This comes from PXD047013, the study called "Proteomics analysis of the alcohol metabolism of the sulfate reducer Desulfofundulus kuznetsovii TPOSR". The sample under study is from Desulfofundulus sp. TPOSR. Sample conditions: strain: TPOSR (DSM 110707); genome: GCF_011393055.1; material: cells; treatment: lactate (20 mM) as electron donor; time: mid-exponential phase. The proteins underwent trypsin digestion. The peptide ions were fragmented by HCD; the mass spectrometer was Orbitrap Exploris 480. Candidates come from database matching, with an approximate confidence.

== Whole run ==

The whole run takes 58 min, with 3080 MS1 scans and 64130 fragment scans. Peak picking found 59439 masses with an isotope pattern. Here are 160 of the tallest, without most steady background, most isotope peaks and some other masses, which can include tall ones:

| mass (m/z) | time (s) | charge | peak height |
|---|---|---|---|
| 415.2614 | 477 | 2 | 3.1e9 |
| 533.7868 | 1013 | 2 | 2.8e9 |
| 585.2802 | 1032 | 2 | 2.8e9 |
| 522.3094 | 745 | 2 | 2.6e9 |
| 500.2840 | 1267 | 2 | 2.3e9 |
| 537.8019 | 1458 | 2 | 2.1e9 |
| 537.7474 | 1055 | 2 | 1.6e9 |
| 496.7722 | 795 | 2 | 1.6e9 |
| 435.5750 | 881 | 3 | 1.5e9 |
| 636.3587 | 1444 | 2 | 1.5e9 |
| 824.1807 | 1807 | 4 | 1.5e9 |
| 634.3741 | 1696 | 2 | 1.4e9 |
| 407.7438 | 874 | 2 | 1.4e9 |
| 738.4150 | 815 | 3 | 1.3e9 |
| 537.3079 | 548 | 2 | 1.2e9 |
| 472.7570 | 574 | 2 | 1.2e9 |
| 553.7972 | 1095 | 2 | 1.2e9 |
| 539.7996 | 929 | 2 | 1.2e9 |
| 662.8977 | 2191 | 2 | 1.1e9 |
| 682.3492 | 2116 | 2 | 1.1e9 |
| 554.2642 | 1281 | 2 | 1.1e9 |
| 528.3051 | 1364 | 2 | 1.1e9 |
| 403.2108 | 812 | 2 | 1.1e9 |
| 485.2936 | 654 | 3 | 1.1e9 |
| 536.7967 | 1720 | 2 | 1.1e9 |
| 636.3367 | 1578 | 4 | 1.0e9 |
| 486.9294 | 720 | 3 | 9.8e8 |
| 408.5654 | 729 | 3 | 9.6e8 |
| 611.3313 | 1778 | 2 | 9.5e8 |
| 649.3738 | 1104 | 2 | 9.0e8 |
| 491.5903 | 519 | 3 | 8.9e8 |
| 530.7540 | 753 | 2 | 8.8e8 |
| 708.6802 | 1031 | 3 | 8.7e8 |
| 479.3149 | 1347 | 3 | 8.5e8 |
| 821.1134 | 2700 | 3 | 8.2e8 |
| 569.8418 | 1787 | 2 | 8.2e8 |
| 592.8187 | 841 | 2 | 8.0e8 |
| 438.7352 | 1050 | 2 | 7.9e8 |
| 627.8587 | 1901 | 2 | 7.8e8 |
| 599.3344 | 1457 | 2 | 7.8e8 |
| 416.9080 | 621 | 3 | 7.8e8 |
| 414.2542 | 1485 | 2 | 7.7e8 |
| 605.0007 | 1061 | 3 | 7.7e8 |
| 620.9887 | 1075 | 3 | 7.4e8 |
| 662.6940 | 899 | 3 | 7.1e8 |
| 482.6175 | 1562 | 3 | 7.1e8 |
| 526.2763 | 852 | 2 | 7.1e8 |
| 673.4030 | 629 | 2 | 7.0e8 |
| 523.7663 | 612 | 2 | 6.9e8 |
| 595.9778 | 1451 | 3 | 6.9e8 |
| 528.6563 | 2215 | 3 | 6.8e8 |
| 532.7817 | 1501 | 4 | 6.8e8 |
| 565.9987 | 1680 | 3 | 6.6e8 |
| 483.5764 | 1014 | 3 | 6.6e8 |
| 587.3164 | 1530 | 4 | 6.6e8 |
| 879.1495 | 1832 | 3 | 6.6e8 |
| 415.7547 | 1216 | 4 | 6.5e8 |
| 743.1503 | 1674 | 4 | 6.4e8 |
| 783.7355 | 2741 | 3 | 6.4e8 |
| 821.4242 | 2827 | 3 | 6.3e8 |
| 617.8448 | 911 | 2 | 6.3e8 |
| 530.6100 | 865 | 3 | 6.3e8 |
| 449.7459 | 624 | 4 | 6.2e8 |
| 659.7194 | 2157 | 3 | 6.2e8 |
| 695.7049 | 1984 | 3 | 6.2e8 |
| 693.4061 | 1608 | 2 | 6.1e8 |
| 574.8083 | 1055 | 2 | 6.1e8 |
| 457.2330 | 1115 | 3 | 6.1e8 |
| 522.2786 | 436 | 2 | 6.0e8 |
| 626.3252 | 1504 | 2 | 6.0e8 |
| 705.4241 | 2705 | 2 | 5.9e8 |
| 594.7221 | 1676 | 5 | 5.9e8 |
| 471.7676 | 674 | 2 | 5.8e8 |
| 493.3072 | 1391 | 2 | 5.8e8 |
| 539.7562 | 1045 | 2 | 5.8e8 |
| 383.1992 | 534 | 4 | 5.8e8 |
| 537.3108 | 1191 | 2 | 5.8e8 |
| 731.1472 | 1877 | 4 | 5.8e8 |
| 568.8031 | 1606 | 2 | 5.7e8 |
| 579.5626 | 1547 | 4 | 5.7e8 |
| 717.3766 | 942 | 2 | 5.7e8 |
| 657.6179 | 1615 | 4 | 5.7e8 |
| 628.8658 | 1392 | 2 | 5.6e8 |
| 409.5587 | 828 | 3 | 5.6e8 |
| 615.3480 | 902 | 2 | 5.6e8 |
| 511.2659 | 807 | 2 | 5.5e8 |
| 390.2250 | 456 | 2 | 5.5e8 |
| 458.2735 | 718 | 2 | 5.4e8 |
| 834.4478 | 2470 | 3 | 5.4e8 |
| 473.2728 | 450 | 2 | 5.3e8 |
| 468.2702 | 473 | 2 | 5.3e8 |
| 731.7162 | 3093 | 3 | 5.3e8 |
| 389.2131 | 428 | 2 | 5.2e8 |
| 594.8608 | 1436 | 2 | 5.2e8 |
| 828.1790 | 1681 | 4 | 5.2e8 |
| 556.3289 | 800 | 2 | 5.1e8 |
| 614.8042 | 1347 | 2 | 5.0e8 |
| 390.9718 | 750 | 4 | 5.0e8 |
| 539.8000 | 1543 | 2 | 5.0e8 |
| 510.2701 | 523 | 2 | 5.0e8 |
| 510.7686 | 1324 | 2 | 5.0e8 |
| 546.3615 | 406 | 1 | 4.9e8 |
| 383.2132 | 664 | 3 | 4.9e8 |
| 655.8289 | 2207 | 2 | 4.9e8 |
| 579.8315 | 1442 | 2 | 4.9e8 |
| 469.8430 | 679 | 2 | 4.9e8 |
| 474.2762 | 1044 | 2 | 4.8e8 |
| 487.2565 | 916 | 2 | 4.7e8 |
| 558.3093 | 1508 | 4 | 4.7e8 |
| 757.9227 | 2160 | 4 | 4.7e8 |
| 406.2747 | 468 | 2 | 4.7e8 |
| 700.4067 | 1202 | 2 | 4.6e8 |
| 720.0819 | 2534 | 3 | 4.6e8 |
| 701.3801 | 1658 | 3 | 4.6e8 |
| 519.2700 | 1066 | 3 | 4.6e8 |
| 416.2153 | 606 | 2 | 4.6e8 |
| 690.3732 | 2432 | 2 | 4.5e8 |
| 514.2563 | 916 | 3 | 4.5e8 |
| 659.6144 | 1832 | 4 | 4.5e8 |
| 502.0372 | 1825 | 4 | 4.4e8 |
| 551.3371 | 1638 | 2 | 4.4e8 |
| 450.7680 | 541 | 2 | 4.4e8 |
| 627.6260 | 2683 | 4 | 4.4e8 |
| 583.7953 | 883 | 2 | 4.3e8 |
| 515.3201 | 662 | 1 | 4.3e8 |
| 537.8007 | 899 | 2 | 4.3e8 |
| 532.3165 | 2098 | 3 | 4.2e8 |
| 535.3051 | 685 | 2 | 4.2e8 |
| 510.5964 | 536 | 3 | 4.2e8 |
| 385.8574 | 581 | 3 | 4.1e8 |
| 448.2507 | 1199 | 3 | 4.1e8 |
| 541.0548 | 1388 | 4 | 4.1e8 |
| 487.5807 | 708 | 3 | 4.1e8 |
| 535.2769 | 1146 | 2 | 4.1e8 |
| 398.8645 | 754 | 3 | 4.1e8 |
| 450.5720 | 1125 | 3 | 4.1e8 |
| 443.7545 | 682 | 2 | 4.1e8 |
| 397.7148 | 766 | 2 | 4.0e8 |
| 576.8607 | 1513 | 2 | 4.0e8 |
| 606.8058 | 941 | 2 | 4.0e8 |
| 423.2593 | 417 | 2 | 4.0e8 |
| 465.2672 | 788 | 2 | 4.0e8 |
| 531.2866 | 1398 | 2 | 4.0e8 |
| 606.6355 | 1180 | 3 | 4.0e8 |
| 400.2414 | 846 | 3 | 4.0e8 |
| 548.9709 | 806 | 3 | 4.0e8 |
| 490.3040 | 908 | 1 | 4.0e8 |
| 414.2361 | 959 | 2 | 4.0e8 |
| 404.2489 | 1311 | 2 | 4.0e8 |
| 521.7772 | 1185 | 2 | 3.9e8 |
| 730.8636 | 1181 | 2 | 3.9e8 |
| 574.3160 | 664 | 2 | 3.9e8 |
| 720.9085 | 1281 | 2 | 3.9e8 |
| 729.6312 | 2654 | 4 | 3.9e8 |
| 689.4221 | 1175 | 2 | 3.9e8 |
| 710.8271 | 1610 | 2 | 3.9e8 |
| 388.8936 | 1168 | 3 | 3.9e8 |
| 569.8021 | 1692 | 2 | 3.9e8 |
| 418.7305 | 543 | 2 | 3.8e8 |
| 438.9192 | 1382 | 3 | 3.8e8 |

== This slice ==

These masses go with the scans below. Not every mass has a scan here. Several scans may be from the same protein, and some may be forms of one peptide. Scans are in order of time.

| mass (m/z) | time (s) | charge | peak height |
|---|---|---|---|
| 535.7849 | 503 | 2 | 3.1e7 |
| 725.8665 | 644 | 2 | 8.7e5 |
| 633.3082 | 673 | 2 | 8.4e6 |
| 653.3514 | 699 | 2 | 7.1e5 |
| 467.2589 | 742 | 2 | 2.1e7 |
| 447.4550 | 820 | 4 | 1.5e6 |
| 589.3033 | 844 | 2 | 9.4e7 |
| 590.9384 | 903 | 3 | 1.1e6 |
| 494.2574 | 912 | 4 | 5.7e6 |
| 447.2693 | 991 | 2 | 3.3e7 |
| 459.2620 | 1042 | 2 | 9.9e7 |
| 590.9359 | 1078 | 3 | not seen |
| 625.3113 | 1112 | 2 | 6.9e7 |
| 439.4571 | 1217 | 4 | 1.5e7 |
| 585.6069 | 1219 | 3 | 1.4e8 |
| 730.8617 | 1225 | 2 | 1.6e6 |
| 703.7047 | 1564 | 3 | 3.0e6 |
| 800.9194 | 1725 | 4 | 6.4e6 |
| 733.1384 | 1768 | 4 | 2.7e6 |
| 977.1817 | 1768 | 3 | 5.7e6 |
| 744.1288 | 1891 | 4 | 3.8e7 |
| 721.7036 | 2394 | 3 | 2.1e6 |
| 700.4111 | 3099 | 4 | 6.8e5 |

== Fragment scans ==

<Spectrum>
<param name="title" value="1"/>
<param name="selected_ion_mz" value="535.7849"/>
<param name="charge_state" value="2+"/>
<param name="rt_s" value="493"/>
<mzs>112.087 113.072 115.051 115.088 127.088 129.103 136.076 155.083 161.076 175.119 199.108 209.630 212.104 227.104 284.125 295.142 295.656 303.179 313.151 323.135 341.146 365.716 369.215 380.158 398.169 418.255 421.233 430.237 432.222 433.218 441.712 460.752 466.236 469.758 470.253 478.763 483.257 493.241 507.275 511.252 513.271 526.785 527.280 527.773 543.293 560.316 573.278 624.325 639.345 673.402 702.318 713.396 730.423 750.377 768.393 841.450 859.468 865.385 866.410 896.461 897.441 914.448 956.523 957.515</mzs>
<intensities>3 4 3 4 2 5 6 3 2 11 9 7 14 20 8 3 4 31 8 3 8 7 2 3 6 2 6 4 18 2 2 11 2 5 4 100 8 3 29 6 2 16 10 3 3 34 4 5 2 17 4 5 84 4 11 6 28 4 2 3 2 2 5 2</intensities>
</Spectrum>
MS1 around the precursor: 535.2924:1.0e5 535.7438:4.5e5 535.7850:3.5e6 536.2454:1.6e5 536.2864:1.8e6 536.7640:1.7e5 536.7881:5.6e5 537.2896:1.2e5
Ion assignments: 112.087 is immonium R-NH3 | 115.051 is b2 | 127.088 is GP-CO internal | 155.083 is GP internal | 175.119 is y1 | 199.108 is PE-CO internal | 212.104 is b3 | 227.104 is PE internal | 284.125 is GPE internal | 303.179 is y2 | 313.151 is a4 | 323.135 is b4-H2O | 341.146 is b4 | 365.716 is y6++ | 380.158 is b5-H2O | 398.169 is b5 | 421.233 is y7-H2O++ | 430.237 is y7++ | 432.222 is y3 | 469.758 is y8-H2O++ | 470.253 is y8-NH3++ | 478.763 is y8++ | 483.257 is a6 | 493.241 is b6-H2O | 507.275 is y9++ | 511.252 is b6 | 526.785 is prec-H2O++ | 543.293 is y4-NH3 | 560.316 is y4 | 639.345 is b7 | 673.402 is y5 | 713.396 is y6-NH3 | 730.423 is y6 | 750.377 is b8-H2O | 768.393 is b8 | 841.450 is y7-H2O | 859.468 is y7 | 956.523 is y8
Best hit: GGPEGLKEQR
Confidence in the match: confident
Lower-ranked matches: n/a

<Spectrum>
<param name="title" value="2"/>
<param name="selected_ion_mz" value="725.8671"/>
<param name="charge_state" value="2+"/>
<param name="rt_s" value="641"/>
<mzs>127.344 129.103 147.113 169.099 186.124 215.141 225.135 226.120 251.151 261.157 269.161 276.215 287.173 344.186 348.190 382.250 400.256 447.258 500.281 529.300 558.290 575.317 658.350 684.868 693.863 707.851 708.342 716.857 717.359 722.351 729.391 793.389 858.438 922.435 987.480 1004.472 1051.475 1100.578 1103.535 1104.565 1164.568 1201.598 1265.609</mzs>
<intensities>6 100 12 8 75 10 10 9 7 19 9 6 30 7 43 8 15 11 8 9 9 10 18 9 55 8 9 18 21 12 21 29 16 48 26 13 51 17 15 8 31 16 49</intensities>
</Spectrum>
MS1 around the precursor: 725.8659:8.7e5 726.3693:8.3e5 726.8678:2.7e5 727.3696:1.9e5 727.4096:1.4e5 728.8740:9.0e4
Ion assignments: 129.103 is y1-H2O | 147.113 is y1 | 169.099 is b2-NH3 | 186.124 is b2 | 215.141 is TL internal | 261.157 is y2 | 269.161 is b3-H2O | 287.173 is b3 | 344.186 is TLE internal | 348.190 is y3 | 382.250 is b4-H2O | 400.256 is b4 | 447.258 is y4 | 529.300 is b5 | 558.290 is y5-NH3 | 575.317 is y5 | 658.350 is b6 | 693.863 is prec-CH4SO++ | 716.857 is prec-H2O++ | 717.359 is prec-NH3++ | 722.351 is y6 | 729.391 is y7-CH4SO | 793.389 is y7 | 858.438 is y8-CH4SO | 922.435 is y8 | 987.480 is y9-CH4SO | 1004.472 is b9 | 1051.475 is y9 | 1103.535 is b10 | 1164.568 is y10 | 1265.609 is y11
Best hit: GKTLEEAM(ox)QVSNK
Confidence in the match: confident
Lower-ranked matches: n/a

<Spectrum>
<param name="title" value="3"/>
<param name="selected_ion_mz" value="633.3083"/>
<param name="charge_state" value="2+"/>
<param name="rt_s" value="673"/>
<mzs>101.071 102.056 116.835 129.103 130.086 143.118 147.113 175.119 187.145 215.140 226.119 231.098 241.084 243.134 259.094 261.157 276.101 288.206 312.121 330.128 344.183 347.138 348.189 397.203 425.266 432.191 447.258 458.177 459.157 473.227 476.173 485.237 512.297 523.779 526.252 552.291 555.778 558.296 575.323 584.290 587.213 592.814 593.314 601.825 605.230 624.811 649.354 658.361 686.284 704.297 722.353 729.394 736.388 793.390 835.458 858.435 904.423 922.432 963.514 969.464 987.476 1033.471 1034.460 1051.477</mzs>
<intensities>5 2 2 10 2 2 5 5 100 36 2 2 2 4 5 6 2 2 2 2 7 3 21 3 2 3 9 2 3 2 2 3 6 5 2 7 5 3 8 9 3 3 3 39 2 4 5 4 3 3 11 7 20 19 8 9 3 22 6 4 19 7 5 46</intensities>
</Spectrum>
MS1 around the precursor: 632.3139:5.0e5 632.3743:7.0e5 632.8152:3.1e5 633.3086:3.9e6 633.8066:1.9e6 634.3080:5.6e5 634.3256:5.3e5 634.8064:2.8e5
Relative to scan 2, the neutral mass is about 185.12 Da lighter. Recurring here: scan 2's y2, y3, y4, y5, y6, y7, y8 and y9. Shifted by that mass: that scan's b4 to 215.140 (b2 here), b5 to 344.183 (b3 here), b6 to 473.227 (b4 here).
Ion assignments: 101.071 is immonium Q | 102.056 is immonium E | 129.103 is y1-H2O | 130.086 is y1-NH3 | 147.113 is y1 | 187.145 is a2 | 215.140 is b2 | 231.098 is EE-CO internal | 241.084 is EE-H2O internal | 243.134 is LE internal | 259.094 is EE internal | 261.157 is y2 | 276.101 is M(ox)Q internal | 312.121 is EEA-H2O internal | 330.128 is EEA internal | 344.183 is b3 | 347.138 is AM(ox)Q internal | 348.189 is y3 | 397.203 is y7++ | 447.258 is y4 | 473.227 is b4 | 526.252 is b5-H2O | 558.296 is y5-NH3 | 575.323 is y5 | 722.353 is y6 | 729.394 is y7-CH4SO | 793.390 is y7 | 858.435 is y8-CH4SO | 904.423 is y8-H2O | 922.432 is y8 | 987.476 is y9-CH4SO | 1033.471 is y9-H2O | 1051.477 is y9
Best hit: TLEEAM(ox)QVSNK
Confidence in the match: confident
Lower-ranked matches: n/a

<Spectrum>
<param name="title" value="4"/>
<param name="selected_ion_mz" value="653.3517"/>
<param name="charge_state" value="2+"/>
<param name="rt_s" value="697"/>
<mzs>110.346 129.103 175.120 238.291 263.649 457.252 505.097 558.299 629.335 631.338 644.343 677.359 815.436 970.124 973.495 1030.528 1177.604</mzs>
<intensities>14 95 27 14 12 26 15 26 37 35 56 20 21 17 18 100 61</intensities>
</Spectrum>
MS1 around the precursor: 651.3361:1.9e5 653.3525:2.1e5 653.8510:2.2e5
Ion assignments: 175.120 is y1 | 457.252 is y4 | 558.299 is y5 | 629.335 is y6 | 644.343 is prec-H2O++ | 677.359 is b7 | 815.436 is y8 | 1030.528 is y11 | 1177.604 is y12
Best hit: KFGGTSVATPQGR
Confidence in the match: confident
Lower-ranked matches: n/a

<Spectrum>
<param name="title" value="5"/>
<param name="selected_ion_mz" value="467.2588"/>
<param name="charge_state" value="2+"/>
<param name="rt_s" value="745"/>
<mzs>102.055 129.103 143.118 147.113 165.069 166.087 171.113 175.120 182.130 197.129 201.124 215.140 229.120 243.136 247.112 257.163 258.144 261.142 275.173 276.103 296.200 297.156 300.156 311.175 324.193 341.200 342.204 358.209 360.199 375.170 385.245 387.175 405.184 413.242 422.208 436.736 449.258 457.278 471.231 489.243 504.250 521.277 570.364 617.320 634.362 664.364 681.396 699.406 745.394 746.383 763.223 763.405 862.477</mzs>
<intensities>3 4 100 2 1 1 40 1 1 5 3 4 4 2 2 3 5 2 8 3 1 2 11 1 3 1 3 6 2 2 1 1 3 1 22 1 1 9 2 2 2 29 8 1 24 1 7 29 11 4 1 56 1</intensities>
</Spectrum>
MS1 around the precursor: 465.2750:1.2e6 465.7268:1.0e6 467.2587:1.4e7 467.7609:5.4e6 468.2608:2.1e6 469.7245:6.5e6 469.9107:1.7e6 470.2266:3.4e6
Ion assignments: 102.055 is immonium E | 129.103 is y1-H2O | 143.118 is a2 | 147.113 is y1 | 171.113 is b2 | 201.124 is VE-CO internal | 215.140 is EI-CO internal | 229.120 is VE internal | 243.136 is EI internal | 247.112 is VM(ox) internal | 257.163 is y2-H2O | 258.144 is y2-NH3 | 261.142 is y4++ | 275.173 is y2 | 276.103 is M(ox)Q internal | 300.156 is b3 | 324.193 is VEI-H2O internal | 342.204 is VEI internal | 358.209 is y3-CH4SO | 360.199 is IVM(ox) internal | 375.170 is VM(ox)Q internal | 385.245 is a4 | 405.184 is y3-NH3 | 413.242 is b4 | 422.208 is y3 | 457.278 is y4-CH4SO | 489.243 is EIVM(ox) internal | 504.250 is y4-NH3 | 521.277 is y4 | 570.364 is y5-CH4SO | 634.362 is y5 | 699.406 is y6-CH4SO | 745.394 is y6-H2O | 746.383 is y6-NH3 | 763.405 is y6 | 862.477 is y7
Best hit: AVEIVM(ox)QK
Confidence in the match: confident
Lower-ranked matches: n/a

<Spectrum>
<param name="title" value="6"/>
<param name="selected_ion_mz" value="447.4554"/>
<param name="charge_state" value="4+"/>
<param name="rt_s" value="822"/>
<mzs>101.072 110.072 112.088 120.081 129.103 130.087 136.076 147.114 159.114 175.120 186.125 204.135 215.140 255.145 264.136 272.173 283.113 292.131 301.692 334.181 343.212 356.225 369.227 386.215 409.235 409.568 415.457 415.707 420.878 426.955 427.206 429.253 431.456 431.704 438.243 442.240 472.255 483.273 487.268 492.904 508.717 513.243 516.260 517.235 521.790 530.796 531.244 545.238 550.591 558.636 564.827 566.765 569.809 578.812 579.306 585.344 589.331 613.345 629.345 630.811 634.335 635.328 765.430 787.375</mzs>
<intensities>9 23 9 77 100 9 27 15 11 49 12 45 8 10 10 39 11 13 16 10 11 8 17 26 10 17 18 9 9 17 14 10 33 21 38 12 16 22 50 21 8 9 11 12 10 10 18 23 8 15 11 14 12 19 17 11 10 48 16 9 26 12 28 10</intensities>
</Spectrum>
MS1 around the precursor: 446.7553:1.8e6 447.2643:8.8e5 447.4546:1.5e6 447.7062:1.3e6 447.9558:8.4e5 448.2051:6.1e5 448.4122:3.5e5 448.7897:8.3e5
Ion assignments: 110.072 is immonium H | 112.088 is immonium R-NH3 | 120.081 is immonium F | 136.076 is immonium Y | 175.120 is y1 | 255.145 is y2-NH3 | 272.173 is y2 | 283.113 is a2 | 386.215 is y3 | 420.878 is y10+++ | 431.456 is prec-CH4SO++++ | 431.704 is prec-CH4SO++++ 13C | 487.268 is y4 | 492.904 is y12+++ | 508.717 is b8++ | 517.235 is y8++ | 566.765 is y9++ | 630.811 is y10++ | 634.335 is y5
Best hit: M(ox)YSEKVM(ox)DHFTNPR
Confidence in the match: confident
Lower-ranked matches: n/a

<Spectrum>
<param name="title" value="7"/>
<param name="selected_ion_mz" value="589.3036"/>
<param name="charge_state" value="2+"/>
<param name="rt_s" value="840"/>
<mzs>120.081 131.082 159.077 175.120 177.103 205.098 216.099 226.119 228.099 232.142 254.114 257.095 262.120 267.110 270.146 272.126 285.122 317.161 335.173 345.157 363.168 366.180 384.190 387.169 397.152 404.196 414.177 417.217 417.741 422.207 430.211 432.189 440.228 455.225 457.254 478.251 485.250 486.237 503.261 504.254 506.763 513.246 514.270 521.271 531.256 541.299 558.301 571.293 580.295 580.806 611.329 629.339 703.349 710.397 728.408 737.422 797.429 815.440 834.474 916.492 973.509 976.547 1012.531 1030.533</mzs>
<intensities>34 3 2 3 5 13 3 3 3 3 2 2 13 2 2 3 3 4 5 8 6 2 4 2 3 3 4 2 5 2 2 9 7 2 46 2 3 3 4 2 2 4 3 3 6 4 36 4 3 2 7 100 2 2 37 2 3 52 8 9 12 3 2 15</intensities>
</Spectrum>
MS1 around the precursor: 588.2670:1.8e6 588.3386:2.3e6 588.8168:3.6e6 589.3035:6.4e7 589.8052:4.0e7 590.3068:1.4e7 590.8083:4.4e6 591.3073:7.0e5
Compared with scan 4, this peptide measures about 128.10 Da lighter. Recurring here: that scan's y1, y4, y5, y6, y8 and y11.
Ion assignments: 120.081 is immonium F | 131.082 is GT-CO internal | 159.077 is GT internal | 175.120 is y1 | 177.103 is a2 | 205.098 is b2 | 216.099 is GGT internal | 226.119 is PQ internal | 232.142 is y2 | 262.120 is b3 | 270.146 is ATP internal | 335.173 is a4 | 345.157 is b4-H2O | 363.168 is b4 | 384.190 is TPQG internal | 432.189 is b5-H2O | 440.228 is y4-NH3 | 457.254 is y4 | 478.251 is y10-H2O++ | 506.763 is y11-H2O++ | 531.256 is b6-H2O | 558.301 is y5 | 580.295 is prec-H2O++ | 611.329 is y6-H2O | 629.339 is y6 | 703.349 is b8-H2O | 710.397 is y7-H2O | 728.408 is y7 | 797.429 is y8-H2O | 815.440 is y8 | 916.492 is y9 | 973.509 is y10 | 1030.533 is y11
Best hit: FGGTSVATPQGR
Confidence in the match: confident
Lower-ranked matches: n/a

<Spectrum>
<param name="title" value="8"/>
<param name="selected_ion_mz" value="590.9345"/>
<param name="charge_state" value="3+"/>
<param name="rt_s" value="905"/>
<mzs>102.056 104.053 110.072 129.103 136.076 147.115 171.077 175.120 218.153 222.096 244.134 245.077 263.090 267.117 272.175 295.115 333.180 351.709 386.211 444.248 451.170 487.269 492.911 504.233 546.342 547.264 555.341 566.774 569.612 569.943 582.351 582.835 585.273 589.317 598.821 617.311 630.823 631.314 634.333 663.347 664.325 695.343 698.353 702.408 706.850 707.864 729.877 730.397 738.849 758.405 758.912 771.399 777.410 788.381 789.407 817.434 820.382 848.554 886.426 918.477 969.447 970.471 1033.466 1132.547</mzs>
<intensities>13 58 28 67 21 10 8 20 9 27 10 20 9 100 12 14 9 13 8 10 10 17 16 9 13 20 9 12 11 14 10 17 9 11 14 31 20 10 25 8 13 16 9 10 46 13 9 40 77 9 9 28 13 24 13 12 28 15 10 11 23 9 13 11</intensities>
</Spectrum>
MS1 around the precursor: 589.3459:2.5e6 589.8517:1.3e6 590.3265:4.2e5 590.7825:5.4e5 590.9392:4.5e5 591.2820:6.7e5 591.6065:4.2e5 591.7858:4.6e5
Relative to scan 6, this peptide measures about 16.01 Da lighter. Recurring here: that scan's y1, y2, y3, y4, y5, y9++ and y10++.
Ion assignments: 102.056 is immonium E | 104.053 is immonium M | 110.072 is immonium H | 136.076 is immonium Y | 175.120 is y1 | 244.134 is y4++ | 267.117 is a2 | 272.175 is y2 | 295.115 is b2 | 386.211 is y3 | 444.248 is SEKV internal | 487.269 is y4 | 547.264 is y13+++ | 566.774 is y9++ | 569.612 is prec-CH4SO+++ | 569.943 is prec-CH4SO+++ 13C | 585.273 is prec-NH3+++ | 598.821 is y10-CH4SO++ | 617.311 is y5-NH3 | 630.823 is y10++ | 634.333 is y5 | 695.343 is y11++ | 738.849 is y12++ | 771.399 is y6 | 820.382 is y13++ | 886.426 is y7 | 1033.466 is y8 | 1132.547 is y9
Best hit: MYSEKVM(ox)DHFTNPR
Confidence in the match: probable
Lower-ranked matches: n/a

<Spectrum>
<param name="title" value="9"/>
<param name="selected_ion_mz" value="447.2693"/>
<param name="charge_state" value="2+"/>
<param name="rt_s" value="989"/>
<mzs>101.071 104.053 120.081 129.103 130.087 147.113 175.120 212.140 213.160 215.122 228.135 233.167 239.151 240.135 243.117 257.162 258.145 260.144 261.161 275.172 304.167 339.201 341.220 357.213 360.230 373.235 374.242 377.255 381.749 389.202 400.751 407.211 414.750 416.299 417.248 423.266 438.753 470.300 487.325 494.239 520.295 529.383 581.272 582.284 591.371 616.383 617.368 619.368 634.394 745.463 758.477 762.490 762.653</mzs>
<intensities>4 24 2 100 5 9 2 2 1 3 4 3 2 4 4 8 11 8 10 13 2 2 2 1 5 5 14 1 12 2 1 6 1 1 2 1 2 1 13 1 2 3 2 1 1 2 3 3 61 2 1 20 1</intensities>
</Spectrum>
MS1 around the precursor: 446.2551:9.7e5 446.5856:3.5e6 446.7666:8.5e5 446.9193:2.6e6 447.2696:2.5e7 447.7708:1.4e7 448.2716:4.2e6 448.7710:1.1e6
Ion assignments: 101.071 is immonium Q | 104.053 is immonium M | 120.081 is immonium F | 129.103 is y1-H2O | 130.087 is y1-NH3 | 147.113 is y1 | 213.160 is LV internal | 228.135 is VQ internal | 233.167 is FL-CO internal | 243.117 is b2-NH3 | 257.162 is y2-H2O | 258.145 is y2-NH3 | 260.144 is b2 | 261.161 is FL internal | 275.172 is y2 | 341.220 is LVQ internal | 357.213 is y3-NH3 | 360.230 is FLV internal | 373.235 is y6-NH3++ | 374.242 is y3 | 381.749 is y6++ | 389.202 is b3-H2O | 407.211 is b3 | 438.753 is prec-NH3++ | 470.300 is y4-NH3 | 487.325 is y4 | 520.295 is b4 | 591.371 is a5 | 617.368 is y5-NH3 | 619.368 is b5 | 634.394 is y5 | 745.463 is y6-NH3 | 762.490 is y6
Best hit: MKFLVQK
Confidence in the match: confident
Lower-ranked matches: n/a

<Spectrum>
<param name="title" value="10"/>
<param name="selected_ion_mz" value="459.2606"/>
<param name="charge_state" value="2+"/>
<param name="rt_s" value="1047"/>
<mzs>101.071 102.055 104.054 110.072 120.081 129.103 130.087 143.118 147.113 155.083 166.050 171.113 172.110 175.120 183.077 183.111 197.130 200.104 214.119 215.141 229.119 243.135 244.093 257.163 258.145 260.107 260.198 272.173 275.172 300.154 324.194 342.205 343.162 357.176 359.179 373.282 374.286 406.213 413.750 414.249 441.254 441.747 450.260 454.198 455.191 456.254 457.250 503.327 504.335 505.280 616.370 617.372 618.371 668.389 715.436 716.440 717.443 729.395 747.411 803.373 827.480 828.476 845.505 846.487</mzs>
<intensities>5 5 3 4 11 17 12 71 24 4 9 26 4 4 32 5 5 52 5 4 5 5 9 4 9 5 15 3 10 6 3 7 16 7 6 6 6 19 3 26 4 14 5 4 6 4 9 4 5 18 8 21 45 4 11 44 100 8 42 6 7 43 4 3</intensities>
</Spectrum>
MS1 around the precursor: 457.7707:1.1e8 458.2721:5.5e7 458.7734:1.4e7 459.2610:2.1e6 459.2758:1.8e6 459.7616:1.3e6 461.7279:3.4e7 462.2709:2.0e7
Relative to scan 5, the neutral mass is about 16.00 Da lighter. The peaks in common include that scan's b2, b3, y1 and y2. Moved by the same mass: that scan's y3 to 406.213, y4 to 505.280, y5 to 618.371, y6 to 747.411, y7 to 846.487.
Ion assignments: 101.071 is immonium Q | 102.055 is immonium E | 104.054 is immonium M | 129.103 is y1-H2O | 130.087 is y1-NH3 | 143.118 is a2 | 147.113 is y1 | 171.113 is b2 | 257.163 is y2-H2O | 258.145 is y2-NH3 | 275.172 is y2 | 300.154 is b3 | 324.194 is VEI-H2O internal | 342.205 is VEI internal | 359.179 is VMQ internal | 406.213 is y3 | 450.260 is prec-H2O++ | 505.280 is y4 | 618.371 is y5 | 729.395 is y6-H2O | 747.411 is y6 | 828.476 is y7-H2O | 846.487 is y7
Best hit: AVEIVMQK
Confidence in the match: confident
Lower-ranked matches: n/a

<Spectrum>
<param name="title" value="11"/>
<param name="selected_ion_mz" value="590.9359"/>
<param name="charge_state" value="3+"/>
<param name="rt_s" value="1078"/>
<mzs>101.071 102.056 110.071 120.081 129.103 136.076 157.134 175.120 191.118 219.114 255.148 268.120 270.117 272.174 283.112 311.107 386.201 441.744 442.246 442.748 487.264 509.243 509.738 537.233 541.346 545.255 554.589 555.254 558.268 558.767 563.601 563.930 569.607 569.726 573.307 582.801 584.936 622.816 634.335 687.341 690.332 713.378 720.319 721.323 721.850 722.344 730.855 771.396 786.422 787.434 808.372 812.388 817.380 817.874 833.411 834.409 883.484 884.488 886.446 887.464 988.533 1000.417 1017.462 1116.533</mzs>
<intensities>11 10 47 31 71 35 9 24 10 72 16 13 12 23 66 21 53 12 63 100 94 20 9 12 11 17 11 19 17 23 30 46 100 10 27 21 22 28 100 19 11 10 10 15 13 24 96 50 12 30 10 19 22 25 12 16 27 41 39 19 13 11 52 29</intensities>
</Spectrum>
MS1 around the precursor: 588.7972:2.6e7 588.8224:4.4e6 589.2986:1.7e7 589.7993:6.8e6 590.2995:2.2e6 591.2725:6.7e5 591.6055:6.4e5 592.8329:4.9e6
Same precursor as scan 8, but 3 min later. A modification may sit on another residue here, which would move the fragments between the two sites. Recurring here: that scan's y1, y2, y4, y5 and y6.
Ion assignments: 102.056 is immonium E | 110.071 is immonium H | 120.081 is immonium F | 136.076 is immonium Y | 175.120 is y1 | 255.148 is y2-NH3 | 272.174 is y2 | 283.112 is a2 | 311.107 is b2 | 386.201 is y6++ | 487.264 is y4 | 558.767 is y9++ | 569.607 is prec-CH4SO+++ | 584.936 is prec-H2O+++ | 622.816 is y10++ | 634.335 is y5 | 687.341 is y11++ | 721.850 is y12-H2O++ | 722.344 is y12-NH3++ | 730.855 is y12++ | 771.396 is y6 | 812.388 is y13++ | 1000.417 is b8 | 1017.462 is y8 | 1116.533 is y9
Best hit: M(ox)YSEKVMDHFTNPR
Confidence in the match: confident
Lower-ranked matches: n/a

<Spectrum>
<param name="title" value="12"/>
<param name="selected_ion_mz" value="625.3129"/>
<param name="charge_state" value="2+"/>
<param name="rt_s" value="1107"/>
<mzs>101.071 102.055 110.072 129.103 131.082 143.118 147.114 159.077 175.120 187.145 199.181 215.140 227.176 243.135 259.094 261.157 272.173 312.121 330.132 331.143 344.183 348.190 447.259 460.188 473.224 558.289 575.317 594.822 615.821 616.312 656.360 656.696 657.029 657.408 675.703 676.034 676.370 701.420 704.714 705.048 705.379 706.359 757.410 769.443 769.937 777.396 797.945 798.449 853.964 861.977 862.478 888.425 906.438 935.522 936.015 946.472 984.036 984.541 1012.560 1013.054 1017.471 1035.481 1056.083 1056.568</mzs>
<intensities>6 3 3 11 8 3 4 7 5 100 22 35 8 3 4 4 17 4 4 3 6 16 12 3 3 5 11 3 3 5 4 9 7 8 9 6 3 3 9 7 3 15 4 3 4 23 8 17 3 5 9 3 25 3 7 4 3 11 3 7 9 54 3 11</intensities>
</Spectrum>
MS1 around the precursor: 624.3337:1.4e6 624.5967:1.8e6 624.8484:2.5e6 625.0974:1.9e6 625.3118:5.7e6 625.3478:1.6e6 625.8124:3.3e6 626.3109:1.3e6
Relative to scan 3, this peptide measures about 15.99 Da lighter. The peaks in common include that scan's b2, b3, b4, y1, y2, y3, y4 and y5. Moved by the same mass: scan 3's y6 to 706.359, y7 to 777.396, y8 to 906.438, y9 to 1035.481.
Ion assignments: 101.071 is immonium Q | 102.055 is immonium E | 129.103 is y1-H2O | 147.114 is y1 | 187.145 is a2 | 215.140 is b2 | 243.135 is LE internal | 259.094 is EE internal | 261.157 is y2 | 312.121 is EEA-H2O internal | 330.132 is EEA internal | 331.143 is AMQ internal | 344.183 is b3 | 348.190 is y3 | 447.259 is y4 | 460.188 is EAMQ internal | 473.224 is b4 | 558.289 is y5-NH3 | 575.317 is y5 | 706.359 is y6 | 777.396 is y7 | 888.425 is y8-H2O | 906.438 is y8 | 1017.471 is y9-H2O | 1035.481 is y9
Best hit: TLEEAMQVSNK
Confidence in the match: confident
Lower-ranked matches: n/a

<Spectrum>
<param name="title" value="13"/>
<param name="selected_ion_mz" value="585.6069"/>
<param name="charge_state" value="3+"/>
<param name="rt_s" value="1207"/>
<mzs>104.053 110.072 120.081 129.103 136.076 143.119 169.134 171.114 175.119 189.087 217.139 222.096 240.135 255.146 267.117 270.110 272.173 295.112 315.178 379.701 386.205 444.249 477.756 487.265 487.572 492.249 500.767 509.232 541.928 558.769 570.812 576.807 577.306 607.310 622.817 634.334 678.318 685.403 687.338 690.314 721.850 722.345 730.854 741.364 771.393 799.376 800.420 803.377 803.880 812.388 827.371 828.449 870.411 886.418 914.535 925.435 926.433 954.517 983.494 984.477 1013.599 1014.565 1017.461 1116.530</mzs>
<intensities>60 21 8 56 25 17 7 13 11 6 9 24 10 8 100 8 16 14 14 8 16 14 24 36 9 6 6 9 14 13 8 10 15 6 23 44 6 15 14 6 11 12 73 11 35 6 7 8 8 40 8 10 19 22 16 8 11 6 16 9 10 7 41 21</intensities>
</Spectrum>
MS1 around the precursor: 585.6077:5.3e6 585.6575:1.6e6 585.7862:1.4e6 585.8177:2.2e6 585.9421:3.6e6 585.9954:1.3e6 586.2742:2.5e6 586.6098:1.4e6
Against scan 8, the neutral mass is about 15.98 Da lighter. Shared peaks include scan 8's b2, y1, y2, y4, y5, y6 and y7. Moved by the same mass, divided by the ion's charge: that scan's y8 to 1017.461, y9++ to 558.769, y10++ to 622.817, y11++ to 687.338, y12++ to 730.854.
Ion assignments: 104.053 is immonium M | 110.072 is immonium H | 120.081 is immonium F | 136.076 is immonium Y | 175.119 is y1 | 255.146 is y2-NH3 | 267.117 is a2 | 272.173 is y2 | 295.112 is b2 | 386.205 is y6++ | 444.249 is SEKV internal | 487.265 is y4 | 487.572 is y12+++ | 509.232 is y8++ | 541.928 is y13+++ | 558.769 is y9++ | 622.817 is y10++ | 634.334 is y5 | 687.338 is y11++ | 721.850 is y12-H2O++ | 722.345 is y12-NH3++ | 730.854 is y12++ | 771.393 is y6 | 803.377 is y13-H2O++ | 803.880 is y13-NH3++ | 812.388 is y13++ | 886.418 is y7 | 1017.461 is y8 | 1116.530 is y9
Best hit: MYSEKVMDHFTNPR
Confidence in the match: confident
Lower-ranked matches: n/a

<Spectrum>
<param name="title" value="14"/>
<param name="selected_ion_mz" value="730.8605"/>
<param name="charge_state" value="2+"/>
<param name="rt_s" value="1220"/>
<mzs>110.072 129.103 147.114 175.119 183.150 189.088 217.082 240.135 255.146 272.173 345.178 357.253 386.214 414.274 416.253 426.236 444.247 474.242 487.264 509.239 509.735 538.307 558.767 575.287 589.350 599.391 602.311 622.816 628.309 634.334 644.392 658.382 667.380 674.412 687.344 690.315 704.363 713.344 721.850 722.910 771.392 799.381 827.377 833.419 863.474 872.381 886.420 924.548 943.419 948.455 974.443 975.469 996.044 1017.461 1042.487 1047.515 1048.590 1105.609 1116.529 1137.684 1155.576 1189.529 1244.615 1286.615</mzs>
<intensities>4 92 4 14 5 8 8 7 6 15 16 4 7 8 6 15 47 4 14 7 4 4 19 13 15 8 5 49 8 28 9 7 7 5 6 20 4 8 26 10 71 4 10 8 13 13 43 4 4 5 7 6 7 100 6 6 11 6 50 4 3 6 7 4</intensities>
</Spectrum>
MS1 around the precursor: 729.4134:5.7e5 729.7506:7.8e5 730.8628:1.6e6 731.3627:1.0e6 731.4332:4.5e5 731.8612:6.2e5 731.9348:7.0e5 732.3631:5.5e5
Compared with scan 13, the neutral mass is about 294.09 Da lighter. Recurring here: scan 13's y6, y7, y8, y8++, y9, y9++, y10++ and y11++.
Ion assignments: 110.072 is immonium H | 175.119 is y1 | 189.088 is a2 | 217.082 is b2 | 255.146 is y2-NH3 | 272.173 is y2 | 345.178 is b3 | 386.214 is y3 | 416.253 is a4 | 426.236 is b4-H2O | 444.247 is b4 | 474.242 is KVMD internal | 487.264 is y4 | 509.239 is y8++ | 558.767 is y9++ | 575.287 is b5 | 622.816 is y10++ | 634.334 is y5 | 687.344 is y11++ | 690.315 is b6 | 721.850 is prec-H2O++ | 771.392 is y6 | 799.381 is a7 | 827.377 is b7 | 886.420 is y7 | 974.443 is b8 | 1017.461 is y8 | 1116.529 is y9 | 1189.529 is b10 | 1244.615 is y10
Best hit: SEKVMDHFTNPR
Confidence in the match: probable
Lower-ranked matches: n/a

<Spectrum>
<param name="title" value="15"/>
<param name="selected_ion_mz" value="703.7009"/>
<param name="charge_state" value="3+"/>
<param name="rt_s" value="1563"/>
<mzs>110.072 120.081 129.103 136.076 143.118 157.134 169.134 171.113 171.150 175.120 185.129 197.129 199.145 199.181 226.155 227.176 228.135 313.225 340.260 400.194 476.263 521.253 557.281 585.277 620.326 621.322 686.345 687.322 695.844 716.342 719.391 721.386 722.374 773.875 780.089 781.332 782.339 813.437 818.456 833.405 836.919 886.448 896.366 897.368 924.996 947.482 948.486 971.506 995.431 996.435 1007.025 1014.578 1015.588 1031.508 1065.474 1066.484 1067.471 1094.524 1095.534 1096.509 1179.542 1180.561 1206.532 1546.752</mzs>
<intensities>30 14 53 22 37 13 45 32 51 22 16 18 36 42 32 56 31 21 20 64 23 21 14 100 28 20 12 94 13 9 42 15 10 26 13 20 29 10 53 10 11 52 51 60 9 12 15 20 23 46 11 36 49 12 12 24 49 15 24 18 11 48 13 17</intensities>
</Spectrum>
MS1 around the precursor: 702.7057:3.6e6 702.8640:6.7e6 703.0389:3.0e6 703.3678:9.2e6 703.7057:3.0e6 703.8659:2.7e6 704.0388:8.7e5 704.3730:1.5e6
Ion assignments: 136.076 is immonium Y | 171.150 is a2 | 175.120 is y1 | 199.145 is b2 | 226.155 is b5-H2O++ | 521.253 is y5 | 620.326 is y6 | 719.391 is y7 | 818.456 is y8 | 947.482 is b9 | 948.486 is b9 13C | 1014.578 is y10 | 1015.588 is y10 13C | 1094.524 is b10 | 1095.534 is b10 13C
Best hit: VVAAKEEGYM(ox)PVVVVSAMGR at M+1
Confidence in the match: probable
Lower-ranked matches: n/a

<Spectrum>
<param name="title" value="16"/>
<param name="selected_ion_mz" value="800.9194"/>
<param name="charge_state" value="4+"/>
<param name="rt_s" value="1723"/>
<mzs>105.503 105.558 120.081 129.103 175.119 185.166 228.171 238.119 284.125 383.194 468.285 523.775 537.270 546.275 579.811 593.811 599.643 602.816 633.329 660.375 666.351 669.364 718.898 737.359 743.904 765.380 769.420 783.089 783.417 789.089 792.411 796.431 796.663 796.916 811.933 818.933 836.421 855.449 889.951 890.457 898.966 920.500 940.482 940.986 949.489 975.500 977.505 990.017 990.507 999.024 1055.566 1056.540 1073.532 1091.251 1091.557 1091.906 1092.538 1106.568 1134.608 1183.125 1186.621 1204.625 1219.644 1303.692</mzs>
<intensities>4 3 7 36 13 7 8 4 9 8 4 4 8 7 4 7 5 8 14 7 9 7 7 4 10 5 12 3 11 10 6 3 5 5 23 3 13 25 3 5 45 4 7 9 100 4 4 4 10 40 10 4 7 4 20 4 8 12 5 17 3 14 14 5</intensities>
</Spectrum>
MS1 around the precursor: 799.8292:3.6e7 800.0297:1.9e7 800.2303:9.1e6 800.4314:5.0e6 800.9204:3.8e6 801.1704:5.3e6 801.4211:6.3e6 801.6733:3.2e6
Ion assignments: 120.081 is immonium F | 175.119 is y1 | 228.171 is b2 | 284.125 is DAP internal | 383.194 is b7++ | 468.285 is PGTLV internal | 537.270 is b11-H2O++ | 546.275 is b11++ | 593.811 is b12-H2O++ | 599.643 is y16+++ | 602.816 is b12++ | 633.329 is y17+++ | 660.375 is y5 | 666.351 is y18+++ | 669.364 is y11++ | 718.898 is y12++ | 765.380 is b7 | 783.417 is y13++ | 789.089 is y22+++ | 796.663 is prec-NH3++++ | 796.916 is prec-NH3++++ 13C | 811.933 is y14++ | 836.421 is b8 | 855.449 is y15++ | 889.951 is y16-H2O++ | 890.457 is y16-NH3++ | 898.966 is y16++ | 940.482 is y17-H2O++ | 940.986 is y17-H2O++ 13C | 949.489 is y17++ | 990.017 is y18-H2O++ | 999.024 is y18++ | 1055.566 is y19++ | 1073.532 is b11-H2O | 1106.568 is b22++ | 1134.608 is y21++ | 1183.125 is y22++ | 1186.621 is b12-H2O | 1204.625 is b12 | 1303.692 is b13
Best hit: VKSTFSDAPGTLVTSSGEVYKGTIDITRDR
Confidence in the match: confident
Lower-ranked matches: n/a

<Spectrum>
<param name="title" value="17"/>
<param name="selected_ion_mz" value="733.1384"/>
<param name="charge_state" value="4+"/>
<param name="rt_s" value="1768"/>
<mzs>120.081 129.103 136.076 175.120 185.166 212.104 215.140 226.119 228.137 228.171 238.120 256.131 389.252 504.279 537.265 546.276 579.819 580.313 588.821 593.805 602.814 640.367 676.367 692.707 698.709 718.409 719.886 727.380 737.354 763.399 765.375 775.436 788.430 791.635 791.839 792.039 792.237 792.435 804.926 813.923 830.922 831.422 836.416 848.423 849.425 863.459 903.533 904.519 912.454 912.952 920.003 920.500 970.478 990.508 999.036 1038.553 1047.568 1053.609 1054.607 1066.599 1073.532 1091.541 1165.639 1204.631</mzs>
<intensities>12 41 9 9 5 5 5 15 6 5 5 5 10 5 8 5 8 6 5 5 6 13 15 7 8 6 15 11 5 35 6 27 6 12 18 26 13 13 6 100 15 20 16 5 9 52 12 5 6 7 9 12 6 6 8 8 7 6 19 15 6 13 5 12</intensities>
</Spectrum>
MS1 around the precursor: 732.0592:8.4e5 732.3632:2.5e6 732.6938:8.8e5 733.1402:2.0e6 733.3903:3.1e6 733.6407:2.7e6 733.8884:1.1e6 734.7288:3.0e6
Relative to scan 16, the neutral mass is about 271.12 Da lighter. The peaks in common include scan 16's b2, b7, b8, b11++, b12, b12++ and y1. Moved by the same mass, divided by the ion's charge: that scan's y5 to 389.252 (y3 here), y14++ to 676.367 (y12++ here), y15++ to 719.886 (y13++ here), y16++ to 763.399 (y14++ here), y17++ to 813.923 (y15++ here).
Ion assignments: 120.081 is immonium F | 136.076 is immonium Y | 175.120 is y1 | 215.140 is TL internal | 226.119 is APG internal | 228.171 is b2 | 238.120 is PGT-H2O internal | 256.131 is PGT internal | 389.252 is y3 | 504.279 is y4 | 537.265 is b11-H2O++ | 546.276 is b11++ | 593.805 is b12-H2O++ | 602.814 is b12++ | 676.367 is y12++ | 698.709 is y20+++ | 718.409 is y6 | 719.886 is y13++ | 763.399 is y14++ | 765.375 is b7 | 775.436 is y7 | 804.926 is y15-H2O++ | 813.923 is y15++ | 836.416 is b8 | 863.459 is y16++ | 903.533 is y8 | 920.003 is y17++ | 920.500 is y17++ 13C | 990.508 is b10 | 999.036 is y19++ | 1038.553 is y20-H2O++ | 1047.568 is y20++ | 1066.599 is y9 | 1073.532 is b11-H2O | 1091.541 is b11 | 1204.631 is b12
Best hit: VKSTFSDAPGTLVTSSGEVYKGTIDITR
Confidence in the match: confident
Lower-ranked matches: n/a

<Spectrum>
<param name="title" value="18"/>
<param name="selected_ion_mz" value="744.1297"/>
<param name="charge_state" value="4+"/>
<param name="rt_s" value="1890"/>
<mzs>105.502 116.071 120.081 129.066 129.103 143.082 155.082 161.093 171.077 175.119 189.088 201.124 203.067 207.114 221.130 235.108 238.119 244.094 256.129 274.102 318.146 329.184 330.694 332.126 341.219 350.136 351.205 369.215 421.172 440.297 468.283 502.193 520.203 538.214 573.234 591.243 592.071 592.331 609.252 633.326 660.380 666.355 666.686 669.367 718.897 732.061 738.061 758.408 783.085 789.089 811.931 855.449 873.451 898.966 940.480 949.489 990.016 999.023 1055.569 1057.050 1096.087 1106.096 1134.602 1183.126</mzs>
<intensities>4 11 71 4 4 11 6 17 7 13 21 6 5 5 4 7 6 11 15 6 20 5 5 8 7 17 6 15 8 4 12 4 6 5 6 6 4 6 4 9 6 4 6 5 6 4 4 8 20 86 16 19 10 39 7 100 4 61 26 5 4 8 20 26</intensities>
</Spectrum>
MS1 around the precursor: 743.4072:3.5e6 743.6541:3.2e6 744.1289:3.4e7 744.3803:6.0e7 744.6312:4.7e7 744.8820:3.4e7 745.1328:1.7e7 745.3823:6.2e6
Against scan 16, this peptide measures about 227.16 Da lighter. Shared peaks include that scan's y17++, y17+++, y18++, y18+++, y19++, y21++, y22++ and y22+++. Shifted by that mass: scan 16's b7 to 538.214 (b5 here), b8 to 609.252 (b6 here).
Ion assignments: 120.081 is immonium F | 155.082 is PG internal | 161.093 is a2 | 171.077 is b2-H2O | 175.119 is y1 | 189.088 is b2 | 201.124 is VT internal | 203.067 is SD internal | 207.114 is FS-CO internal | 235.108 is FS internal | 238.119 is PGT-H2O internal | 256.129 is PGT internal | 274.102 is SDA internal | 318.146 is b3-H2O | 330.694 is y5++ | 332.126 is FSD-H2O internal | 350.136 is FSD internal | 369.215 is PGTL internal | 421.172 is FSDA internal | 468.283 is PGTLV internal | 520.203 is b5-H2O | 538.214 is b5 | 591.243 is b6-H2O | 609.252 is b6 | 633.326 is y17+++ | 660.380 is y5 | 666.355 is y18+++ | 666.686 is y18+++ 13C | 669.367 is y11++ | 718.897 is y12++ | 789.089 is y22+++ | 811.931 is y14++ | 855.449 is y15++ | 898.966 is y16++ | 940.480 is y17-H2O++ | 949.489 is y17++ | 990.016 is y18-H2O++ | 999.023 is y18++ | 1055.569 is y19++ | 1106.096 is y20++ | 1134.602 is y21++ | 1183.126 is y22++
Best hit: STFSDAPGTLVTSSGEVYKGTIDITRDR
Confidence in the match: confident
Lower-ranked matches: n/a

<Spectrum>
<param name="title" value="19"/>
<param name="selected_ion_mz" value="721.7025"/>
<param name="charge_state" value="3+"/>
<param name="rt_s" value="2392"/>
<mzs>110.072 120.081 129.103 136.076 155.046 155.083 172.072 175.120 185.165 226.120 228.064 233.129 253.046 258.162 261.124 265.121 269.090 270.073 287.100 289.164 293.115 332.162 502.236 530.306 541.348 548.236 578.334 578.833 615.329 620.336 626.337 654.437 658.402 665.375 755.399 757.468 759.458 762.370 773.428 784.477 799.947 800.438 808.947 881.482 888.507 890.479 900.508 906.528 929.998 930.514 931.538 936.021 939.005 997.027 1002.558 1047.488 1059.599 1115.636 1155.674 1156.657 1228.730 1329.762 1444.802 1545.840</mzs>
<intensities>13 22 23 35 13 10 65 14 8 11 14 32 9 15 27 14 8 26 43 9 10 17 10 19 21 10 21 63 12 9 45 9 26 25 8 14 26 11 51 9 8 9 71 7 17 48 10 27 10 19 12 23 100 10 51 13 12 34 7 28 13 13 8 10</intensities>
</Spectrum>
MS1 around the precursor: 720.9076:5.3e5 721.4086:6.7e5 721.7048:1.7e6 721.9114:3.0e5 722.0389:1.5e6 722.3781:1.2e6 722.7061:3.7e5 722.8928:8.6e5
Ion assignments: 136.076 is immonium Y | 155.046 is b2-NH3 | 172.072 is b2 | 175.120 is y1 | 233.129 is PY-CO internal | 261.124 is PY internal | 269.090 is b3-H2O | 270.073 is b3-NH3 | 287.100 is b3 | 289.164 is y2 | 332.162 is PYA internal | 530.306 is y4 | 548.236 is PYATD internal | 626.337 is y16+++ | 658.402 is y5 | 757.468 is y6 | 773.428 is y13++ | 799.947 is y14-H2O++ | 800.438 is y14-NH3++ | 808.947 is y14++ | 881.482 is y15-H2O++ | 888.507 is y7 | 890.479 is y15++ | 929.998 is y16-H2O++ | 939.005 is y16++ | 1002.558 is y8 | 1115.636 is y9 | 1228.730 is y10 | 1329.762 is y11 | 1444.802 is y12 | 1545.840 is y13
Best hit: NGDPYATDTLINMVKQINR
Confidence in the match: confident
Lower-ranked matches: n/a

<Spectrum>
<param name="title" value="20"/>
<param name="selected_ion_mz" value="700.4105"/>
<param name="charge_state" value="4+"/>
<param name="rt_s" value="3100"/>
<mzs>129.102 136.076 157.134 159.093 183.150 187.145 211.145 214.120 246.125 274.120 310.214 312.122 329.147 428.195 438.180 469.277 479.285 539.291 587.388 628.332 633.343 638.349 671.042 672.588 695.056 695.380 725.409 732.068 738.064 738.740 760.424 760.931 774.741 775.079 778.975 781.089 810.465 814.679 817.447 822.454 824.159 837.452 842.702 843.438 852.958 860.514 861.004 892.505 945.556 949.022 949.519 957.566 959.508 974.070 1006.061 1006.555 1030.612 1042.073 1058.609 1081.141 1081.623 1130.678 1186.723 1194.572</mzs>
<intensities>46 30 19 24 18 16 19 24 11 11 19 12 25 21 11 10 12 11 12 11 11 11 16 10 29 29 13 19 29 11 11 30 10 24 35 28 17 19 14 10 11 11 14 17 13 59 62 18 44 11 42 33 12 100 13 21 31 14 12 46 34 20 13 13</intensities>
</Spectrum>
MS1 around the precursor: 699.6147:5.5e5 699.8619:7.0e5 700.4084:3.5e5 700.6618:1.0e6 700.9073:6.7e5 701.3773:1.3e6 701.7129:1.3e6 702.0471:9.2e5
Ion assignments: 136.076 is immonium Y | 214.120 is b2 | 310.214 is PIV internal | 312.122 is b3-NH3 | 329.147 is b3 | 539.291 is b5 | 587.388 is y5 | 638.349 is b6 | 738.064 is b21+++ | 778.975 is y14++ | 817.447 is y7 | 824.159 is y23+++ | 860.514 is y15++ | 945.556 is y17++ | 974.070 is y18++ | 1030.612 is y19++ | 1058.609 is y9 | 1081.141 is y20++ | 1130.678 is y21++ | 1186.723 is y10
Best hit: VNDPIVTIGGIYGTIVKIKDDTLVVR
Confidence in the match: confident
Lower-ranked matches: n/a

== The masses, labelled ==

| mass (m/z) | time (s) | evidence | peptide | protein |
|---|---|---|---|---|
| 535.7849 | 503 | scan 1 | GGPEGLKEQR | Aspartokinase (A0A1M6B6H7) |
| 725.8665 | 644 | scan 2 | GKTLEEAM(ox)QVSNK | Nitrogen fixation protein NifU (A0A1M6IDA3) |
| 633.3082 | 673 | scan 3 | TLEEAM(ox)QVSNK | Nitrogen fixation protein NifU (A0A1M6IDA3) |
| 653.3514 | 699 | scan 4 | KFGGTSVATPQGR | Aspartokinase (A0A1M6B6H7) |
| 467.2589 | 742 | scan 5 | AVEIVM(ox)QK | Aspartokinase (A0A1M6B6H7) |
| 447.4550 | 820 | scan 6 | M(ox)YSEKVM(ox)DHFTNPR | Nitrogen fixation protein NifU (A0A1M6IDA3) |
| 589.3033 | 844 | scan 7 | FGGTSVATPQGR | Aspartokinase (A0A1M6B6H7) |
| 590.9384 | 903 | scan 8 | MYSEKVM(ox)DHFTNPR | Nitrogen fixation protein NifU (A0A1M6IDA3) |
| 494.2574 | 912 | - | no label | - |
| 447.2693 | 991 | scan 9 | MKFLVQK | Aspartokinase (A0A1M6B6H7) |
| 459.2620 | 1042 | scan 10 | AVEIVMQK | Aspartokinase (A0A1M6B6H7) |
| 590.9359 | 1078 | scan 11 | M(ox)YSEKVMDHFTNPR | Nitrogen fixation protein NifU (A0A1M6IDA3) |
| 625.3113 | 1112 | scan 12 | TLEEAMQVSNK | Nitrogen fixation protein NifU (A0A1M6IDA3) |
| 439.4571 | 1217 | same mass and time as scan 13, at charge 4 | MYSEKVMDHFTNPR | Nitrogen fixation protein NifU (A0A1M6IDA3) |
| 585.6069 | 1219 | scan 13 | MYSEKVMDHFTNPR | Nitrogen fixation protein NifU (A0A1M6IDA3) |
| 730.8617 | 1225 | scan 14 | SEKVMDHFTNPR | Nitrogen fixation protein NifU (A0A1M6IDA3) |
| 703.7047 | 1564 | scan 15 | VVAAKEEGYM(ox)PVVVVSAMGR at M+1 | Aspartokinase (A0A1M6B6H7) |
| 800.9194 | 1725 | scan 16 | VKSTFSDAPGTLVTSSGEVYKGTIDITRDR | Aspartokinase (A0A1M6B6H7) |
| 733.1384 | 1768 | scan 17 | VKSTFSDAPGTLVTSSGEVYKGTIDITR | Aspartokinase (A0A1M6B6H7) |
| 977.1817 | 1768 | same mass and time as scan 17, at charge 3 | VKSTFSDAPGTLVTSSGEVYKGTIDITR | Aspartokinase (A0A1M6B6H7) |
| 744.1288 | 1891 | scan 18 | STFSDAPGTLVTSSGEVYKGTIDITRDR | Aspartokinase (A0A1M6B6H7) |
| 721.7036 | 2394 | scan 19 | NGDPYATDTLINMVKQINR | Aspartokinase (A0A1M6B6H7) |
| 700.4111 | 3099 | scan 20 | VNDPIVTIGGIYGTIVKIKDDTLVVR | Preprotein translocase subunit YajC (A0A1M6H7J4) |

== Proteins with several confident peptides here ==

- Scans 1, 4, 5, 7, 9, 10, 15, 16, 17, 18 and 19: 10 peptides of Aspartokinase (SAMN02745219_00325, A0A1M6B6H7, Desulfofundulus thermosubterraneus). These scans cover residues 1-19, 26-64, 220-227, 233-262 and 282-291 of its 409 residues.
- Scans 2, 3, 6, 8, 11, 12, 13 and 14: 4 peptides of Nitrogen fixation protein NifU (SAMN02745219_02286, A0A1M6IDA3, Desulfofundulus thermosubterraneus). These scans cover residues 1-14 and 74-86 of its 125 residues.